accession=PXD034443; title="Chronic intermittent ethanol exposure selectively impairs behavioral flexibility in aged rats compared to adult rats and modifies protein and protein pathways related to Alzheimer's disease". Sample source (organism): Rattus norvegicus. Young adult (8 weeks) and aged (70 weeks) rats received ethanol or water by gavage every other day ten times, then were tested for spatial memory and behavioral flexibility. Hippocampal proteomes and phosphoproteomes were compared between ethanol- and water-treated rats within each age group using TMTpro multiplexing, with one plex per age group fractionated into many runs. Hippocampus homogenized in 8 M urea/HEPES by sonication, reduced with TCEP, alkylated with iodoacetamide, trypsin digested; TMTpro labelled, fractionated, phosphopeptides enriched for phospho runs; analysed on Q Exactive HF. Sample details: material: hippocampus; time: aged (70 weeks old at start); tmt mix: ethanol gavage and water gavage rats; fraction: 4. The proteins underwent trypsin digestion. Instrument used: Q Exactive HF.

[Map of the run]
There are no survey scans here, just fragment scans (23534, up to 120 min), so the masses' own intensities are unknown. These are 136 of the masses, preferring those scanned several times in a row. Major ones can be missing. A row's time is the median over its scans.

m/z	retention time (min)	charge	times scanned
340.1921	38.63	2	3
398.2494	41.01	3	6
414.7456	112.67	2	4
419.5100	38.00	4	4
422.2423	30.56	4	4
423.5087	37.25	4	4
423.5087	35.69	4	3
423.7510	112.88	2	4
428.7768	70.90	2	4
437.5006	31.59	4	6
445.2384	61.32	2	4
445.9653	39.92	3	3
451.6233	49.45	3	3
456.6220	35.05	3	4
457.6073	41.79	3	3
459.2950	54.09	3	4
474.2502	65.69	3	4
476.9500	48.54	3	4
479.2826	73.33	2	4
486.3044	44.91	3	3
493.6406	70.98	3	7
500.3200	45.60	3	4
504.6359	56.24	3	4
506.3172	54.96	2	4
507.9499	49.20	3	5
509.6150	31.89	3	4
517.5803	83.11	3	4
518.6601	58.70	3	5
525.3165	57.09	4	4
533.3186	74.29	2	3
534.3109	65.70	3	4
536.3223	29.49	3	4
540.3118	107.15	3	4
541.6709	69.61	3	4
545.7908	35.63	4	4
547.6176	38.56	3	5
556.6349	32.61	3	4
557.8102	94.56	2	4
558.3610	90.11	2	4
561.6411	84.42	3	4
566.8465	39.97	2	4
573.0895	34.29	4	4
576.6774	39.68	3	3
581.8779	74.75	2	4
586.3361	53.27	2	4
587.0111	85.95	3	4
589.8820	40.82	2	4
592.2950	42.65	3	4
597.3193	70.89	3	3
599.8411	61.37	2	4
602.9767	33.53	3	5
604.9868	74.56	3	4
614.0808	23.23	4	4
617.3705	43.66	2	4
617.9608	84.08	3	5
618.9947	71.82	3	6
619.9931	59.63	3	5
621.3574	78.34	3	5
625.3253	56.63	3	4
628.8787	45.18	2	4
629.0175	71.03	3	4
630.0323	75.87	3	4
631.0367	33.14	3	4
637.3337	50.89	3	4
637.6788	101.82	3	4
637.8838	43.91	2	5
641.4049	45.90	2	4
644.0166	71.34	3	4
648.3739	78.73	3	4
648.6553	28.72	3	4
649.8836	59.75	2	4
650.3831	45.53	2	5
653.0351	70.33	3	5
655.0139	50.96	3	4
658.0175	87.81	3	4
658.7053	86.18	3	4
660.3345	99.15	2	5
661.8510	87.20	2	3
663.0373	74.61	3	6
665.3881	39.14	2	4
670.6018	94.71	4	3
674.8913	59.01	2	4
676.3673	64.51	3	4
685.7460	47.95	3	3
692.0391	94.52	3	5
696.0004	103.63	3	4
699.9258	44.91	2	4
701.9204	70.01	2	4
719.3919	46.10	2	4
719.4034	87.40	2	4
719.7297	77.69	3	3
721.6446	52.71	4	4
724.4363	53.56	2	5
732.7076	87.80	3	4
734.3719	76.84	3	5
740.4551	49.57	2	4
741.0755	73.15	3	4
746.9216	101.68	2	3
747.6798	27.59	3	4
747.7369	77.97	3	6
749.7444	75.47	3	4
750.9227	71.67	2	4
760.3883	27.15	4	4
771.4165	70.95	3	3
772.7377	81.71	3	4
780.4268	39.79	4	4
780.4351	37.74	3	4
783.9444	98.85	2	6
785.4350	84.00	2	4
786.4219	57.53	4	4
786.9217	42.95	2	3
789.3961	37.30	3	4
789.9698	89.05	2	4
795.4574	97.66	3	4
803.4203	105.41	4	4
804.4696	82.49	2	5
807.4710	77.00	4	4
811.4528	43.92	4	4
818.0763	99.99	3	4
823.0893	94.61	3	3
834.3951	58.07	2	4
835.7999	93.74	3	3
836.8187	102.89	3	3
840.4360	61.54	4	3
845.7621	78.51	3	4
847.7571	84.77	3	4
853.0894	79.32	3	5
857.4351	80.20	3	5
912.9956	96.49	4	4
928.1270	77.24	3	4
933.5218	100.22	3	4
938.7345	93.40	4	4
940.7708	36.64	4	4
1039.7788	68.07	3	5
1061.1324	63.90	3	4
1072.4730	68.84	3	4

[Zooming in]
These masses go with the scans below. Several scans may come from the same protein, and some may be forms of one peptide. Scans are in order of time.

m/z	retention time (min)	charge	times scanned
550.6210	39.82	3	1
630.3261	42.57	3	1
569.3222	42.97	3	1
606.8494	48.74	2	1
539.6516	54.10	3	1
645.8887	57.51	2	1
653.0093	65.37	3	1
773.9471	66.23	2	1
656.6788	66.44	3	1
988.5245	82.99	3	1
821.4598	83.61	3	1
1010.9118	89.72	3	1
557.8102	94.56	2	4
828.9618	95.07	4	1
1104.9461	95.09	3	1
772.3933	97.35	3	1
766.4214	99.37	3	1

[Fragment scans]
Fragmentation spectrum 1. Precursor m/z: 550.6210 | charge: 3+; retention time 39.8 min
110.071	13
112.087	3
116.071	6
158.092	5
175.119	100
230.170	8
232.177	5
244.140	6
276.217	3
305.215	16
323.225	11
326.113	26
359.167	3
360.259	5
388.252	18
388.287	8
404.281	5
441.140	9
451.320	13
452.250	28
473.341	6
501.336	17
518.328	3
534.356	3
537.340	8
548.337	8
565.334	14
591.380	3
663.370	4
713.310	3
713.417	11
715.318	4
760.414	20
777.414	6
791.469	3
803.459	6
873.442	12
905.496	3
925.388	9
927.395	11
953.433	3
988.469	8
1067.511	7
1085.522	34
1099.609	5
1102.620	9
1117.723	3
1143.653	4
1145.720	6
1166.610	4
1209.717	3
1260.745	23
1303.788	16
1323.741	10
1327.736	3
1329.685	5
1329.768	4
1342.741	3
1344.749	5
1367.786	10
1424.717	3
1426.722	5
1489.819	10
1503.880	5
Annotation: 175.119: y1, 326.113: y2, 441.140: y3, 873.442: y4, 988.469: y5, 1085.522: y6, 452.250: b1, 565.334: b2, 777.414: b4, 1209.717: b5, 158.092: y1-NH3, 1067.511: y6-H2O, 501.336: b2-CH4SO, 713.417: b4-CH4SO, 1145.720: b5-CH4SO, 1260.745: b6-CH4SO, 537.340: a2, 548.337: DK[TMTpro] internal, 760.414: PDK[TMTpro]D internal, 112.087: imm R-NH3, 305.215: intact tag
Suggested sequence: [TMTpro]-M[Oxidation]LPDK[TMTpro]DC[Trioxidation]R, 0.90
Protein: Cofilin-1 (Cfl1, P45592)

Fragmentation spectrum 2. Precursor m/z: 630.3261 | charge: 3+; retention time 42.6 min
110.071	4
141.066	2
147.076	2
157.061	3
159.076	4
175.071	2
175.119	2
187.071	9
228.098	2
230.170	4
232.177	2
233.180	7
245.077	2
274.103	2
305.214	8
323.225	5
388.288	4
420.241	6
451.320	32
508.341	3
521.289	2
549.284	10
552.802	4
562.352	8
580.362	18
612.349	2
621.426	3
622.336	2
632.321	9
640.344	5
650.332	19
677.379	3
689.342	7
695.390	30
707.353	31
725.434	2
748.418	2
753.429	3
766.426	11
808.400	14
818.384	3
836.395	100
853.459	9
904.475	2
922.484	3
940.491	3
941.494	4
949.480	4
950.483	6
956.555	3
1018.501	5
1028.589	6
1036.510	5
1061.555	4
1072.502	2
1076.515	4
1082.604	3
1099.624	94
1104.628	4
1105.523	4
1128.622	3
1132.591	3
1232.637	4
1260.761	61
Annotation: 451.320: y1, 580.362: y2, 695.390: y3, 766.426: y4, 853.459: y5, 940.491: y6, 420.241: b1, 549.284: b2, 650.332: b3, 707.353: b4, 836.395: b5, 949.480: b6, 1036.510: b7, 562.352: y2-H2O, 677.379: y3-H2O, 748.418: y4-H2O, 922.484: y6-H2O, 632.321: b3-H2O, 689.342: b4-H2O, 818.384: b5-H2O, 1018.501: b7-H2O, 521.289: a2, 622.336: a3, 808.400: a5, 141.066: TG-H2O internal, 147.076: SS-CO internal, 157.061: SS-H2O internal, 159.076: TG internal, 175.071: SS internal, 187.071: GE internal, 245.077: DE internal, 274.103: SAD internal, 305.214: intact tag
Suggested sequence: [TMTpro]-DETGELSSADEK[TMTpro], 0.99
Protein: Regulator of nonsense transcripts 1 (Upf1, A0A0U1RS25)

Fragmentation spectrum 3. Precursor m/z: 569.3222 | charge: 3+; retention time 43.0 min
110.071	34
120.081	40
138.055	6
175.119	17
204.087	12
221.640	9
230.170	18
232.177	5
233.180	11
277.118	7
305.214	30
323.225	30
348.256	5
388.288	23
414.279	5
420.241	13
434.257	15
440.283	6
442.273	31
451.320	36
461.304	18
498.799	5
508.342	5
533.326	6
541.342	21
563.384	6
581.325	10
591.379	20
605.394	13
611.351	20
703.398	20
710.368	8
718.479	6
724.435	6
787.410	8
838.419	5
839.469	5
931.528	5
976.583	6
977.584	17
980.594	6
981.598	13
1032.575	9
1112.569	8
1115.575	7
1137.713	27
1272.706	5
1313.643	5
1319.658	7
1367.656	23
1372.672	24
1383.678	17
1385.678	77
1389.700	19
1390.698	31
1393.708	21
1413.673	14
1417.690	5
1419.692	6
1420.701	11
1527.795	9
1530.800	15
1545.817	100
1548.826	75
Annotation: 175.119: y1, 498.799: y5^2, 1272.706: y7, 434.257: b1, 581.325: b2, 710.368: b3, 838.419: b4, 120.081: imm F, 305.214: intact tag
Suggested sequence: [TMTpro]-EFEQFNK[TMTpro]R, 0.90
Protein: Syndetin (Vps50, F1LSG8)

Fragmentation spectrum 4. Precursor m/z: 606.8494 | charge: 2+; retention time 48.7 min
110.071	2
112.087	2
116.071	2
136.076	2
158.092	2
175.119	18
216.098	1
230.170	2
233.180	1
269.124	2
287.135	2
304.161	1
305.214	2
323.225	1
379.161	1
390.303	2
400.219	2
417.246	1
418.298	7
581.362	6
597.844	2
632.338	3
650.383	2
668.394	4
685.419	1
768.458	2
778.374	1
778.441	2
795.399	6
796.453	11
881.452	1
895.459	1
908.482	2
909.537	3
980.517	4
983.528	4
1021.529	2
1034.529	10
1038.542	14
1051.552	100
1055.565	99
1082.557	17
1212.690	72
Annotation: 175.119: y1, 304.161: y2, 417.246: y3, 632.338: y5, 795.399: y6, 418.298: b1, 581.362: b2, 668.394: b3, 796.453: b4, 909.537: b5, 158.092: y1-NH3, 287.135: y2-NH3, 400.219: y3-NH3, 778.374: y6-NH3, 650.383: b3-H2O, 778.441: b4-H2O, 390.303: a1, 768.458: a4, 597.844: prec-H2O^2, 1212.690: prec, 112.087: imm R-NH3, 136.076: imm Y, 305.214: intact tag
Suggested sequence: [TMTpro]-LYSQLER, 0.99
Protein: Isoform 3 of Tropomyosin alpha-3 chain (Tpm3, Q63610-3)

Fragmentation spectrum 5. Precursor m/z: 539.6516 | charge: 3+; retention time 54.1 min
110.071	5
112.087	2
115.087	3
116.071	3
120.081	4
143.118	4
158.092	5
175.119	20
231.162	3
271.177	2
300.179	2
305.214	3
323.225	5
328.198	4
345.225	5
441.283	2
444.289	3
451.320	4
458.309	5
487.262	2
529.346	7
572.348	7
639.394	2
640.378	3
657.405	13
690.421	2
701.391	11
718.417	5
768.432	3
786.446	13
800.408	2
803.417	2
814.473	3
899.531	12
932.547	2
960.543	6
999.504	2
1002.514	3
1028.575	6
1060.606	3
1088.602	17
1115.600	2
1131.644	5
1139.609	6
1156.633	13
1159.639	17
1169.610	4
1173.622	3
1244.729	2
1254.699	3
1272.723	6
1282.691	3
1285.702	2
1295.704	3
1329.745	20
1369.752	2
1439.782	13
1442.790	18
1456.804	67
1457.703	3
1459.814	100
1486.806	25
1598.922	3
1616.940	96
Annotation: 175.119: y1, 345.225: y3, 458.309: y4, 529.346: y5, 657.405: y6, 786.446: y7, 899.531: y8, 1028.575: y9, 1156.633: y10, 231.162: b1^2, 718.417: b3, 960.543: b5, 1088.602: b6, 1159.639: b7, 1272.723: b8, 1329.745: b9, 158.092: y1-NH3, 271.177: y2-NH3, 328.198: y3-NH3, 441.283: y4-NH3, 640.378: y6-NH3, 768.432: y7-H2O, 1139.609: y10-NH3, 572.348: b2-NH3, 701.391: b3-NH3, 814.473: b4-NH3, 690.421: a3, 932.547: a5, 1060.606: a6, 1131.644: a7, 1244.729: a8, 1616.940: prec, 112.087: imm R-NH3, 305.214: intact tag
Suggested sequence: [TMTpro]-RQELEQALGIR, 0.99
Protein: SWI/SNF related, matrix associated, actin dependent regulator of chromatin, subfamily d, member 1 (Smarcd1, D3ZBS9)

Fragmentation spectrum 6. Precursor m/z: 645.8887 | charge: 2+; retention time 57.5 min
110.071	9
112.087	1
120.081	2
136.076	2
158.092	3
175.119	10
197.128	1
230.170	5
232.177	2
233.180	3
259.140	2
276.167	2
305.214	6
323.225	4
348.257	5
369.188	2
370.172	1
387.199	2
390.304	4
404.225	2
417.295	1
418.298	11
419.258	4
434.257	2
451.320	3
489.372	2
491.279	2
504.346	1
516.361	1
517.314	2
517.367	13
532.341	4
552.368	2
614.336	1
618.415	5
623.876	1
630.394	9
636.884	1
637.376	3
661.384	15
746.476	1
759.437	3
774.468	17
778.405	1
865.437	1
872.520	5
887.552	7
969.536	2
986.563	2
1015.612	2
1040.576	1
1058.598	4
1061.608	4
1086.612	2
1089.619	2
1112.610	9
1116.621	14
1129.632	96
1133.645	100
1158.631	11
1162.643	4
Annotation: 175.119: y1, 276.167: y2, 404.225: y3, 517.314: y4, 630.394: y5, 759.437: y6, 872.520: y7, 419.258: b1, 532.341: b2, 661.384: b3, 774.468: b4, 887.552: b5, 1015.612: b6, 158.092: y1-NH3, 259.140: y2-NH3, 387.199: y3-NH3, 504.346: a2, 746.476: a4, 636.884: prec-H2O^2, 637.376: prec-NH3^2, 112.087: imm R-NH3, 305.214: intact tag
Suggested sequence: [TMTpro]-NLELIQTR, 0.99
Protein: HECT and RLD domain containing E3 ubiquitin protein ligase family member 1 (Herc1, A0A0G2JTT6)

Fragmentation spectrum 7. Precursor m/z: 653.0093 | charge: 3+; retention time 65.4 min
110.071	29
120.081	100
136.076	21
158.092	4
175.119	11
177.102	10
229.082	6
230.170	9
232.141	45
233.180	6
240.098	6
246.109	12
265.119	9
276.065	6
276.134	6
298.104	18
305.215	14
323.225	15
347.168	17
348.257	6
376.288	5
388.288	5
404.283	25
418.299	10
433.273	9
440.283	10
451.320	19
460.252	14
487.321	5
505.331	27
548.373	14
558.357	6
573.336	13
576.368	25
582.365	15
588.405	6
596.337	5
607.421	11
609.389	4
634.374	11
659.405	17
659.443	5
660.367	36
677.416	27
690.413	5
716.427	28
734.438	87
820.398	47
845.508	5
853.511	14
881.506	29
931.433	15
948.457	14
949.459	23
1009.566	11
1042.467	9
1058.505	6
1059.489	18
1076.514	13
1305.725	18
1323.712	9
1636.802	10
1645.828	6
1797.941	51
Annotation: 175.119: y1, 232.141: y2, 347.168: y3, 460.252: y4, 573.336: y5, 660.367: y6, 820.398: y7, 948.457: y8, 1076.514: y9, 404.283: b1, 505.331: b2, 576.368: b3, 677.416: b4, 734.438: b5, 881.506: b6, 1009.566: b7, 158.092: y1-NH3, 931.433: y8-NH3, 1058.505: y9-H2O, 1059.489: y9-NH3, 487.321: b2-H2O, 558.357: b3-H2O, 659.405: b4-H2O, 716.427: b5-H2O, 376.288: a1, 548.373: a3, 853.511: a6, 276.134: FQ internal, 120.081: imm F, 305.215: intact tag
Suggested sequence: [TMTpro]-VTATGFQQC[Carbamidomethyl]SLIDGR, 0.99
Protein: Delta and Notch-like epidermal growth factor-related receptor (Dner, A0A1W2Q656)

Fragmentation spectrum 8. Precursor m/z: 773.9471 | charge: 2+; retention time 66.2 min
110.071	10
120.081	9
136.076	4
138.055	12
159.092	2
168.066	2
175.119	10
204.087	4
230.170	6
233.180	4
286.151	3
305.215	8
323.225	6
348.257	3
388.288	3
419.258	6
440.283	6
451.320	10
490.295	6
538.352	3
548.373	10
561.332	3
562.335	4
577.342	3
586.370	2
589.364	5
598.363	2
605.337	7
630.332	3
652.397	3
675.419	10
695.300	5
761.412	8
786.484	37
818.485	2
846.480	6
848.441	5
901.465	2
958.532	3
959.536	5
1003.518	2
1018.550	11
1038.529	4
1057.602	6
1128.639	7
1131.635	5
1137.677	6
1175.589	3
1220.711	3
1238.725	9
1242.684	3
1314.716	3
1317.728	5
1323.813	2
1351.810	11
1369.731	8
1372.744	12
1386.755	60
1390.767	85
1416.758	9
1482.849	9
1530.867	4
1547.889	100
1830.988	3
Annotation: 175.119: y1, 586.370: y5, 786.484: y7, 958.532: y9, 1057.602: y10, 1128.639: y11, 419.258: b1, 490.295: b2, 589.364: b3, 761.412: b5, 848.441: b6, 1018.550: b8, 1131.635: b9, 286.151: y2-NH3, 305.215: intact tag
Suggested sequence: [TMTpro]-NAVGDSLGILQR, 0.99
Protein: Vesicular glutamate transporter 3 (Slc17a8, Q7TSF2)

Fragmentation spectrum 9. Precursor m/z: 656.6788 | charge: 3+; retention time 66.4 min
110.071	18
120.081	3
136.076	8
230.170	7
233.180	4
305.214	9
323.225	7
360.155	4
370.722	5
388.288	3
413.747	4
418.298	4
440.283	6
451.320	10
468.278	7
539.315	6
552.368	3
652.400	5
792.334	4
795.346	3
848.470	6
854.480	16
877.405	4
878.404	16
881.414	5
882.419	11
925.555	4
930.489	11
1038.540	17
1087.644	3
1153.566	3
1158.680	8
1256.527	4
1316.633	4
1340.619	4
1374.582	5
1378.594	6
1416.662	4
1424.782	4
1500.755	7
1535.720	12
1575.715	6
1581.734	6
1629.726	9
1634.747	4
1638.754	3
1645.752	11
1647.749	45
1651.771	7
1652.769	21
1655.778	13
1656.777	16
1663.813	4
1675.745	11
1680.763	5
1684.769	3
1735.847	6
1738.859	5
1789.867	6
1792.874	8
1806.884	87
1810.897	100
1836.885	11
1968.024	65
Annotation: 451.320: y1, 552.368: y2, 1038.540: y6, 1153.566: y7, 1316.633: y8, 1500.755: y10, 468.278: b1, 539.315: b2, 652.400: b3, 930.489: b5, 1416.662: b9, 440.283: a1, 1968.024: prec, 136.076: imm Y, 305.214: intact tag
Suggested sequence: [TMTpro]-YALYDATYETK[TMTpro] with a sodium ion in place of a proton (+21.982 Da); the site is not settled, 0.40; something unlisted, 0.60
Protein: Cofilin-1 (Cfl1, P45592), if the peptide is right

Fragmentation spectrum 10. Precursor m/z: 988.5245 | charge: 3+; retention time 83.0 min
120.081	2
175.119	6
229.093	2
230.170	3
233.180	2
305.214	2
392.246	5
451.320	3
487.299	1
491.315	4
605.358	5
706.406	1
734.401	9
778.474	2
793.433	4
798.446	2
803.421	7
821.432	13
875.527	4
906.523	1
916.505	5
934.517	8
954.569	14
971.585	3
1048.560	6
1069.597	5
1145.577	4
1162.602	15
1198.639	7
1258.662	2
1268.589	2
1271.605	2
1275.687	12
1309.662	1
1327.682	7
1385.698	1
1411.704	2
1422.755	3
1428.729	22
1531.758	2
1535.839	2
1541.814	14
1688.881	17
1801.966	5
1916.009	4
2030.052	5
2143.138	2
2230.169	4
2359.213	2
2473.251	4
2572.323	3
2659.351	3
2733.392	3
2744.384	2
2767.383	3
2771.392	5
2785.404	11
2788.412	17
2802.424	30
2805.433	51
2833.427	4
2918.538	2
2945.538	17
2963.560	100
Annotation: 175.119: y1, 1048.560: y8, 1162.602: y10, 1275.687: y11, 1688.881: b15, 1801.966: b16, 1916.009: b18, 1145.577: y10-NH3, 1258.662: y11-NH3, 2572.323: b23-NH3, 2659.351: b24-NH3, 2963.560: prec, 120.081: imm F, 305.214: intact tag
Suggested sequence: [TMTpro]-TVAFSSDGLALVSGGLGGLMNIW[Oxidation]SLR, carrying a sodium ion in place of a proton (+21.982 Da) at an undetermined site, 0.35; [TMTpro]-TVAFSSDGLALVSGGLGGLM[Oxidation]NIWSLR + a sodium ion in place of a proton (+21.982 Da) (site open), 0.05; something unlisted, 0.60
Positional isomers that this scan does not fully resolve.
Protein: HECT and RLD domain containing E3 ubiquitin protein ligase family member 1 (Herc1, A0A0G2JTT6), if the peptide is right

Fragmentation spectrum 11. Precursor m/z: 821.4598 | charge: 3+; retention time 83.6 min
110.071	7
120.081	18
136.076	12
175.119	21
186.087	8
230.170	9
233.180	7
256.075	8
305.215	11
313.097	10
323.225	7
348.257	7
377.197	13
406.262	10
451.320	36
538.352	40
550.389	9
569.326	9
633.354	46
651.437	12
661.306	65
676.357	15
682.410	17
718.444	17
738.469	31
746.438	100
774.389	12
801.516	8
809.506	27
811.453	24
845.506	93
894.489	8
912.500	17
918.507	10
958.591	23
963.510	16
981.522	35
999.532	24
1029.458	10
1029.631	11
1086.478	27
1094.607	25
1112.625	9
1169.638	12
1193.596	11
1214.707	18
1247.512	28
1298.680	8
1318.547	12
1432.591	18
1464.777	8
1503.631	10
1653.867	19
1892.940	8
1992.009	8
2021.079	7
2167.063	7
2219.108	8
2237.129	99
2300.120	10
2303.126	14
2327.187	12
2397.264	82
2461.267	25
Annotation: 451.320: y1, 538.352: y2, 651.437: y3, 738.469: y4, 809.506: y5, 406.262: b1, 569.326: b2, 682.410: b3, 811.453: b4, 912.500: b5, 999.532: b6, 1112.625: b7, 1169.638: b8, 1298.680: b9, 1653.867: b13, 894.489: b5-H2O, 981.522: b6-H2O, 1094.607: b7-H2O, 136.076: imm Y, 305.215: intact tag
Suggested sequence: [TMTpro]-TYIETSIGEGANLASLSK[TMTpro], 0.99
Protein: Vesicular glutamate transporter 3 (Slc17a8, Q7TSF2)

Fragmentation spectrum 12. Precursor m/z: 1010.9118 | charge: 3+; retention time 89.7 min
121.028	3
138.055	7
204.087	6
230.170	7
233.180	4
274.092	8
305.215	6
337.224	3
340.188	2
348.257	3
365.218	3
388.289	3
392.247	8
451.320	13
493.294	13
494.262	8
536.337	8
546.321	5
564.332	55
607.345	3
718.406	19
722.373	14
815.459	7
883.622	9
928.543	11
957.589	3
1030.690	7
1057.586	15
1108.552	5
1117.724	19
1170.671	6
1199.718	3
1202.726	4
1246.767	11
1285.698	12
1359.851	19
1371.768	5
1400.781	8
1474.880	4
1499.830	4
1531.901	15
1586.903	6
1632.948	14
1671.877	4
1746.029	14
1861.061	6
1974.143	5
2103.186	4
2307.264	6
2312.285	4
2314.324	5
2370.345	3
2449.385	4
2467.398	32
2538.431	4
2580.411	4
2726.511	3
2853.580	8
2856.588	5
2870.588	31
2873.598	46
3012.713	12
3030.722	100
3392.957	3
Annotation: 451.320: y1, 883.622: y2, 1030.690: y3, 1117.724: y4, 1246.767: y5, 1359.851: y6, 1474.880: y7, 1531.901: y8, 1632.948: y9, 1746.029: y10, 1861.061: y11, 1974.143: y12, 2103.186: y13, 2370.345: y16, 2467.398: y17, 2538.431: y18, 392.247: b1, 493.294: b2, 564.332: b3, 718.406: b5, 815.459: b6, 928.543: b7, 1057.586: b8, 1170.671: b9, 1285.698: b10, 1499.830: b12, 1671.877: b14, 2580.411: b19, 2449.385: y17-H2O, 546.321: b3-H2O, 536.337: a3, 3030.722: prec, 340.188: PLE internal, 365.218: PGPL internal, 494.262: PGPLE internal, 607.345: PGPLEL internal, 305.215: intact tag
Suggested sequence: [TMTpro]-STAPGPLELDLTGDLESFK[TMTpro]K[TMTpro], 0.99
Protein: Rho GDP-dissociation inhibitor 1 (Arhgdia, Q5XI73)

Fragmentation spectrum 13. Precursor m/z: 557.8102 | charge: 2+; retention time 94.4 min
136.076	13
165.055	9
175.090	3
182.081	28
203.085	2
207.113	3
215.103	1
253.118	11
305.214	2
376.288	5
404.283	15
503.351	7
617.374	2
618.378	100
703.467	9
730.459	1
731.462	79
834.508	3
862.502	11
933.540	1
Annotation: no assignments
Suggested sequence: unassigned

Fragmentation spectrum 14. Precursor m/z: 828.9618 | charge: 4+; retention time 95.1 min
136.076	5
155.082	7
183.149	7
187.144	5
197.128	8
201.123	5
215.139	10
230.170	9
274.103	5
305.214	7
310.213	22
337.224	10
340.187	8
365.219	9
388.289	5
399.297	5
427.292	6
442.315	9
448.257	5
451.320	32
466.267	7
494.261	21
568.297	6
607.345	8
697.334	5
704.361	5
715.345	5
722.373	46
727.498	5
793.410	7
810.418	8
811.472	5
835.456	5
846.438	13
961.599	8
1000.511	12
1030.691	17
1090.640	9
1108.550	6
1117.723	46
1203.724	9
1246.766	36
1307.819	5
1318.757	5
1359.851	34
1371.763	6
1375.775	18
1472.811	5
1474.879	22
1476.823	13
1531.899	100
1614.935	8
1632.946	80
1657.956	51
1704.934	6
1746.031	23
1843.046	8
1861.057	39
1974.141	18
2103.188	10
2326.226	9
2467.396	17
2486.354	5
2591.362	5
Compared with scan 12, this peptide measures about 282.10 Da heavier. The peaks in common include that scan's y7, y8, y9, y10, y11, y12, y13 and y17. Moved by the same mass: that scan's b3 to 846.438 (b8 here), b5 to 1000.511 (b10 here).
Annotation: 451.320: y1, 442.315: y2^2, 1030.691: y3, 1117.723: y4, 1246.766: y5, 1359.851: y6, 1474.879: y7, 1531.899: y8, 1632.946: y9, 1746.031: y10, 1861.057: y11, 1974.141: y12, 2103.188: y13, 2467.396: y17, 215.139: b2, 427.292: b4, 846.438: b8, 1000.511: b10, 1614.935: y9-H2O, 1843.046: y11-H2O, 197.128: b2-H2O, 310.213: b3-H2O, 187.144: a2, 399.297: a4, 155.082: PG internal, 274.103: TGD internal, 340.187: PLE internal, 365.219: PGPL internal, 494.261: PGPLE internal, 568.297: PLELD internal, 607.345: PGPLEL internal, 305.214: intact tag
Suggested sequence: LTLVC[Carbamidomethyl]STAPGPLELDLTGDLESFK[TMTpro]K[TMTpro], 0.99
Protein: Rho GDP-dissociation inhibitor 1 (Arhgdia, Q5XI73)

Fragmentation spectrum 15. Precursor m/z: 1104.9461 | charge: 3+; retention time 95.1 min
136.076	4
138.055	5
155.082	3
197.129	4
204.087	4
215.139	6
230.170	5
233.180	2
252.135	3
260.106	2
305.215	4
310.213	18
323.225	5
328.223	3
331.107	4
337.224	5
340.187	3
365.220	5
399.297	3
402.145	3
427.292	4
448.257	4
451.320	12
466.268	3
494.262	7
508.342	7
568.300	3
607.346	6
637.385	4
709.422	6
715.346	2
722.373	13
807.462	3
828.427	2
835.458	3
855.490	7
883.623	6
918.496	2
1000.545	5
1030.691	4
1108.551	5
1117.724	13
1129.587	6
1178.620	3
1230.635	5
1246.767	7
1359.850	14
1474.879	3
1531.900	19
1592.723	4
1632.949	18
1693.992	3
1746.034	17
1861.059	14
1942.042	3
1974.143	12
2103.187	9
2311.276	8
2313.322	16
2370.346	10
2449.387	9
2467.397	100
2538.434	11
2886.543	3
Same neutral mass as scan 14, in a different charge state and at about the same time. Shared peaks include scan 14's y7, y8, y9, y10, y11, y12, y13 and y17.
Annotation: 451.320: y1, 883.623: y2, 1030.691: y3, 1117.724: y4, 1246.767: y5, 1359.850: y6, 1474.879: y7, 1531.900: y8, 1632.949: y9, 1746.034: y10, 1861.059: y11, 1974.143: y12, 2103.187: y13, 2313.322: y15, 2370.346: y16, 2467.397: y17, 2538.434: y18, 2886.543: y21, 215.139: b2, 328.223: b3, 427.292: b4, 2449.387: y17-H2O, 197.129: b2-H2O, 310.213: b3-H2O, 828.427: b8-H2O, 399.297: a4, 155.082: PG internal, 252.135: PGP internal, 260.106: VC[Carbamidomethyl] internal, 340.187: PLE internal, 365.220: PGPL internal, 494.262: PGPLE internal, 568.300: PLELD internal, 607.346: PGPLEL internal, 305.215: intact tag
Suggested sequence: LTLVC[Carbamidomethyl]STAPGPLELDLTGDLESFK[TMTpro]K[TMTpro], 0.99
Protein: Rho GDP-dissociation inhibitor 1 (Arhgdia, Q5XI73)

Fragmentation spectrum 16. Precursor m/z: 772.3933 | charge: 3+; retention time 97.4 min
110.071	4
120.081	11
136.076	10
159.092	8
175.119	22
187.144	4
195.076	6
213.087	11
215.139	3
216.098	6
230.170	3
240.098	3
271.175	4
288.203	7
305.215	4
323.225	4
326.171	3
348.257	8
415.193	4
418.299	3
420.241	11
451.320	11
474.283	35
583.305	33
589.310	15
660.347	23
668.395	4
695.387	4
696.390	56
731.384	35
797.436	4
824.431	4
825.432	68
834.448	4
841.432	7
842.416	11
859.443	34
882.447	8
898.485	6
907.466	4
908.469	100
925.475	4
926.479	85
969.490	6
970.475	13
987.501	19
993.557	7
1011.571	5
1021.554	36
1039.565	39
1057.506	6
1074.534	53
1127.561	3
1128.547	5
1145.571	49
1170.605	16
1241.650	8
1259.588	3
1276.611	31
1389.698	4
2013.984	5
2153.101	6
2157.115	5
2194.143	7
Annotation: 175.119: y1, 288.203: y2, 474.283: y3, 589.310: y4, 660.347: y5, 731.384: y6, 859.443: y7, 987.501: y8, 1074.534: y9, 1145.571: y10, 1276.611: y11, 1389.698: y12, 420.241: b1, 583.305: b2, 696.390: b3, 825.432: b4, 926.479: b5, 1039.565: b6, 1170.605: b7, 1241.650: b8, 271.175: y2-NH3, 841.432: y7-H2O, 842.416: y7-NH3, 969.490: y8-H2O, 970.475: y8-NH3, 1057.506: y9-NH3, 1127.561: y10-H2O, 1128.547: y10-NH3, 1259.588: y11-NH3, 908.469: b5-H2O, 1021.554: b6-H2O, 668.395: a3, 797.436: a4, 898.485: a5, 1011.571: a6, 187.144: TL-CO internal, 215.139: TL internal, 216.098: SQ internal, 415.193: ASQQ internal, 136.076: imm Y, 159.092: imm W, 305.215: intact tag
Suggested sequence: [TMTpro]-DYLETLMASQQAADWIR, 0.99
Protein: tRNA-dihydrouridine(47) synthase [NAD(P)(+)]-like (Dus3l, Q3KRC5)

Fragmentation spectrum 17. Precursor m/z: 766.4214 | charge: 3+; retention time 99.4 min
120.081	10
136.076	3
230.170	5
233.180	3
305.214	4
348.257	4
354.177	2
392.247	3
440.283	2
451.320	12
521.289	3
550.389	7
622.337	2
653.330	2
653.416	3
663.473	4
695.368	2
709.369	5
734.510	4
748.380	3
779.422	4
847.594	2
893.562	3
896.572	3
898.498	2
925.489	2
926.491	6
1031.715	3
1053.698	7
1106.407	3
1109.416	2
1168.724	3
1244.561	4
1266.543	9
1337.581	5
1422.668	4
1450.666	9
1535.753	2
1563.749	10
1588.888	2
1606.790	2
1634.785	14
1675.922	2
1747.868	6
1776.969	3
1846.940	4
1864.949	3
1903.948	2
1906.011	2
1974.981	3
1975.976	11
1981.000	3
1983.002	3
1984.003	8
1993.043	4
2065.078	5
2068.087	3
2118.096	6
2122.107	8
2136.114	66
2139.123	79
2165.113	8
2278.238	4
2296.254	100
Annotation: 451.320: y1, 550.389: y2, 663.473: y3, 734.510: y4, 847.594: y5, 1031.715: y7, 1168.724: y8, 1588.888: y12, 1675.922: y13, 1776.969: y14, 1906.011: y15, 392.247: b1, 521.289: b2, 622.337: b3, 709.369: b4, 1266.543: b9, 1337.581: b10, 1450.666: b11, 1563.749: b12, 1634.785: b13, 1747.868: b14, 1846.940: b15, 748.380: b5-H2O, 1422.668: a11, 1535.753: a12, 1606.790: a13, 120.081: imm F, 305.214: intact tag
Suggested sequence: [TMTpro]-SETSGSFEDALLAIVK[TMTpro] with a sodium ion in place of a proton (+21.982 Da); the site is not settled, 0.90
Protein: Annexin A4 (Anxa4, P55260)

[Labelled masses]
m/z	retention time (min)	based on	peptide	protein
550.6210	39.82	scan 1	[TMTpro]-M[Oxidation]LPDK[TMTpro]DC[Trioxidation]R	Cfl1
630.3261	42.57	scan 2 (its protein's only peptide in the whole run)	[TMTpro]-DETGELSSADEK[TMTpro]	Upf1 (rests on one peptide)
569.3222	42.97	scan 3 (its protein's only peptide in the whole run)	[TMTpro]-EFEQFNK[TMTpro]R	Vps50 (rests on one peptide)
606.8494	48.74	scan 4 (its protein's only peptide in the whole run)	[TMTpro]-LYSQLER	Tpm3 (rests on one peptide)
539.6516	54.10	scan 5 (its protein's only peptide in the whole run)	[TMTpro]-RQELEQALGIR	Smarcd1 (rests on one peptide)
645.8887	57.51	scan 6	[TMTpro]-NLELIQTR	Herc1
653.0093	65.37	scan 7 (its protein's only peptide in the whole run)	[TMTpro]-VTATGFQQC[Carbamidomethyl]SLIDGR	Dner (rests on one peptide)
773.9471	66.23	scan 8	[TMTpro]-NAVGDSLGILQR	Slc17a8
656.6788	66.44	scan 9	[TMTpro]-YALYDATYETK[TMTpro] plus a sodium ion in place of a proton (+21.982 Da), site not determined (only a guess)	Cfl1, if the peptide is right
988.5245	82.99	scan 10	[TMTpro]-TVAFSSDGLALVSGGLGGLMNIW[Oxidation]SLR + a sodium ion in place of a proton (+21.982 Da) (site open) (only a guess)	Herc1, if the peptide is right
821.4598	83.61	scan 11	[TMTpro]-TYIETSIGEGANLASLSK[TMTpro]	Slc17a8
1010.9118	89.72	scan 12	[TMTpro]-STAPGPLELDLTGDLESFK[TMTpro]K[TMTpro]	Arhgdia
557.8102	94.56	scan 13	no label	-
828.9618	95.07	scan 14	LTLVC[Carbamidomethyl]STAPGPLELDLTGDLESFK[TMTpro]K[TMTpro]	Arhgdia
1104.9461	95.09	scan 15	LTLVC[Carbamidomethyl]STAPGPLELDLTGDLESFK[TMTpro]K[TMTpro]	Arhgdia
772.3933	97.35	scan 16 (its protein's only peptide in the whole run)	[TMTpro]-DYLETLMASQQAADWIR	Dus3l (rests on one peptide)
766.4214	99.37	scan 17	[TMTpro]-SETSGSFEDALLAIVK[TMTpro] + a sodium ion in place of a proton (+21.982 Da) (site open)	Anxa4

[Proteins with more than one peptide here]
- Scans 8 and 11: 2 peptides of Vesicular glutamate transporter 3 (Slc17a8, Q7TSF2). These scans cover residues 23-34 and 285-302 of its 588 residues.
- Scans 12, 14 and 15: 2 peptides of Rho GDP-dissociation inhibitor 1 (Arhgdia, Q5XI73). These scans cover residues 75-99 of its 204 residues.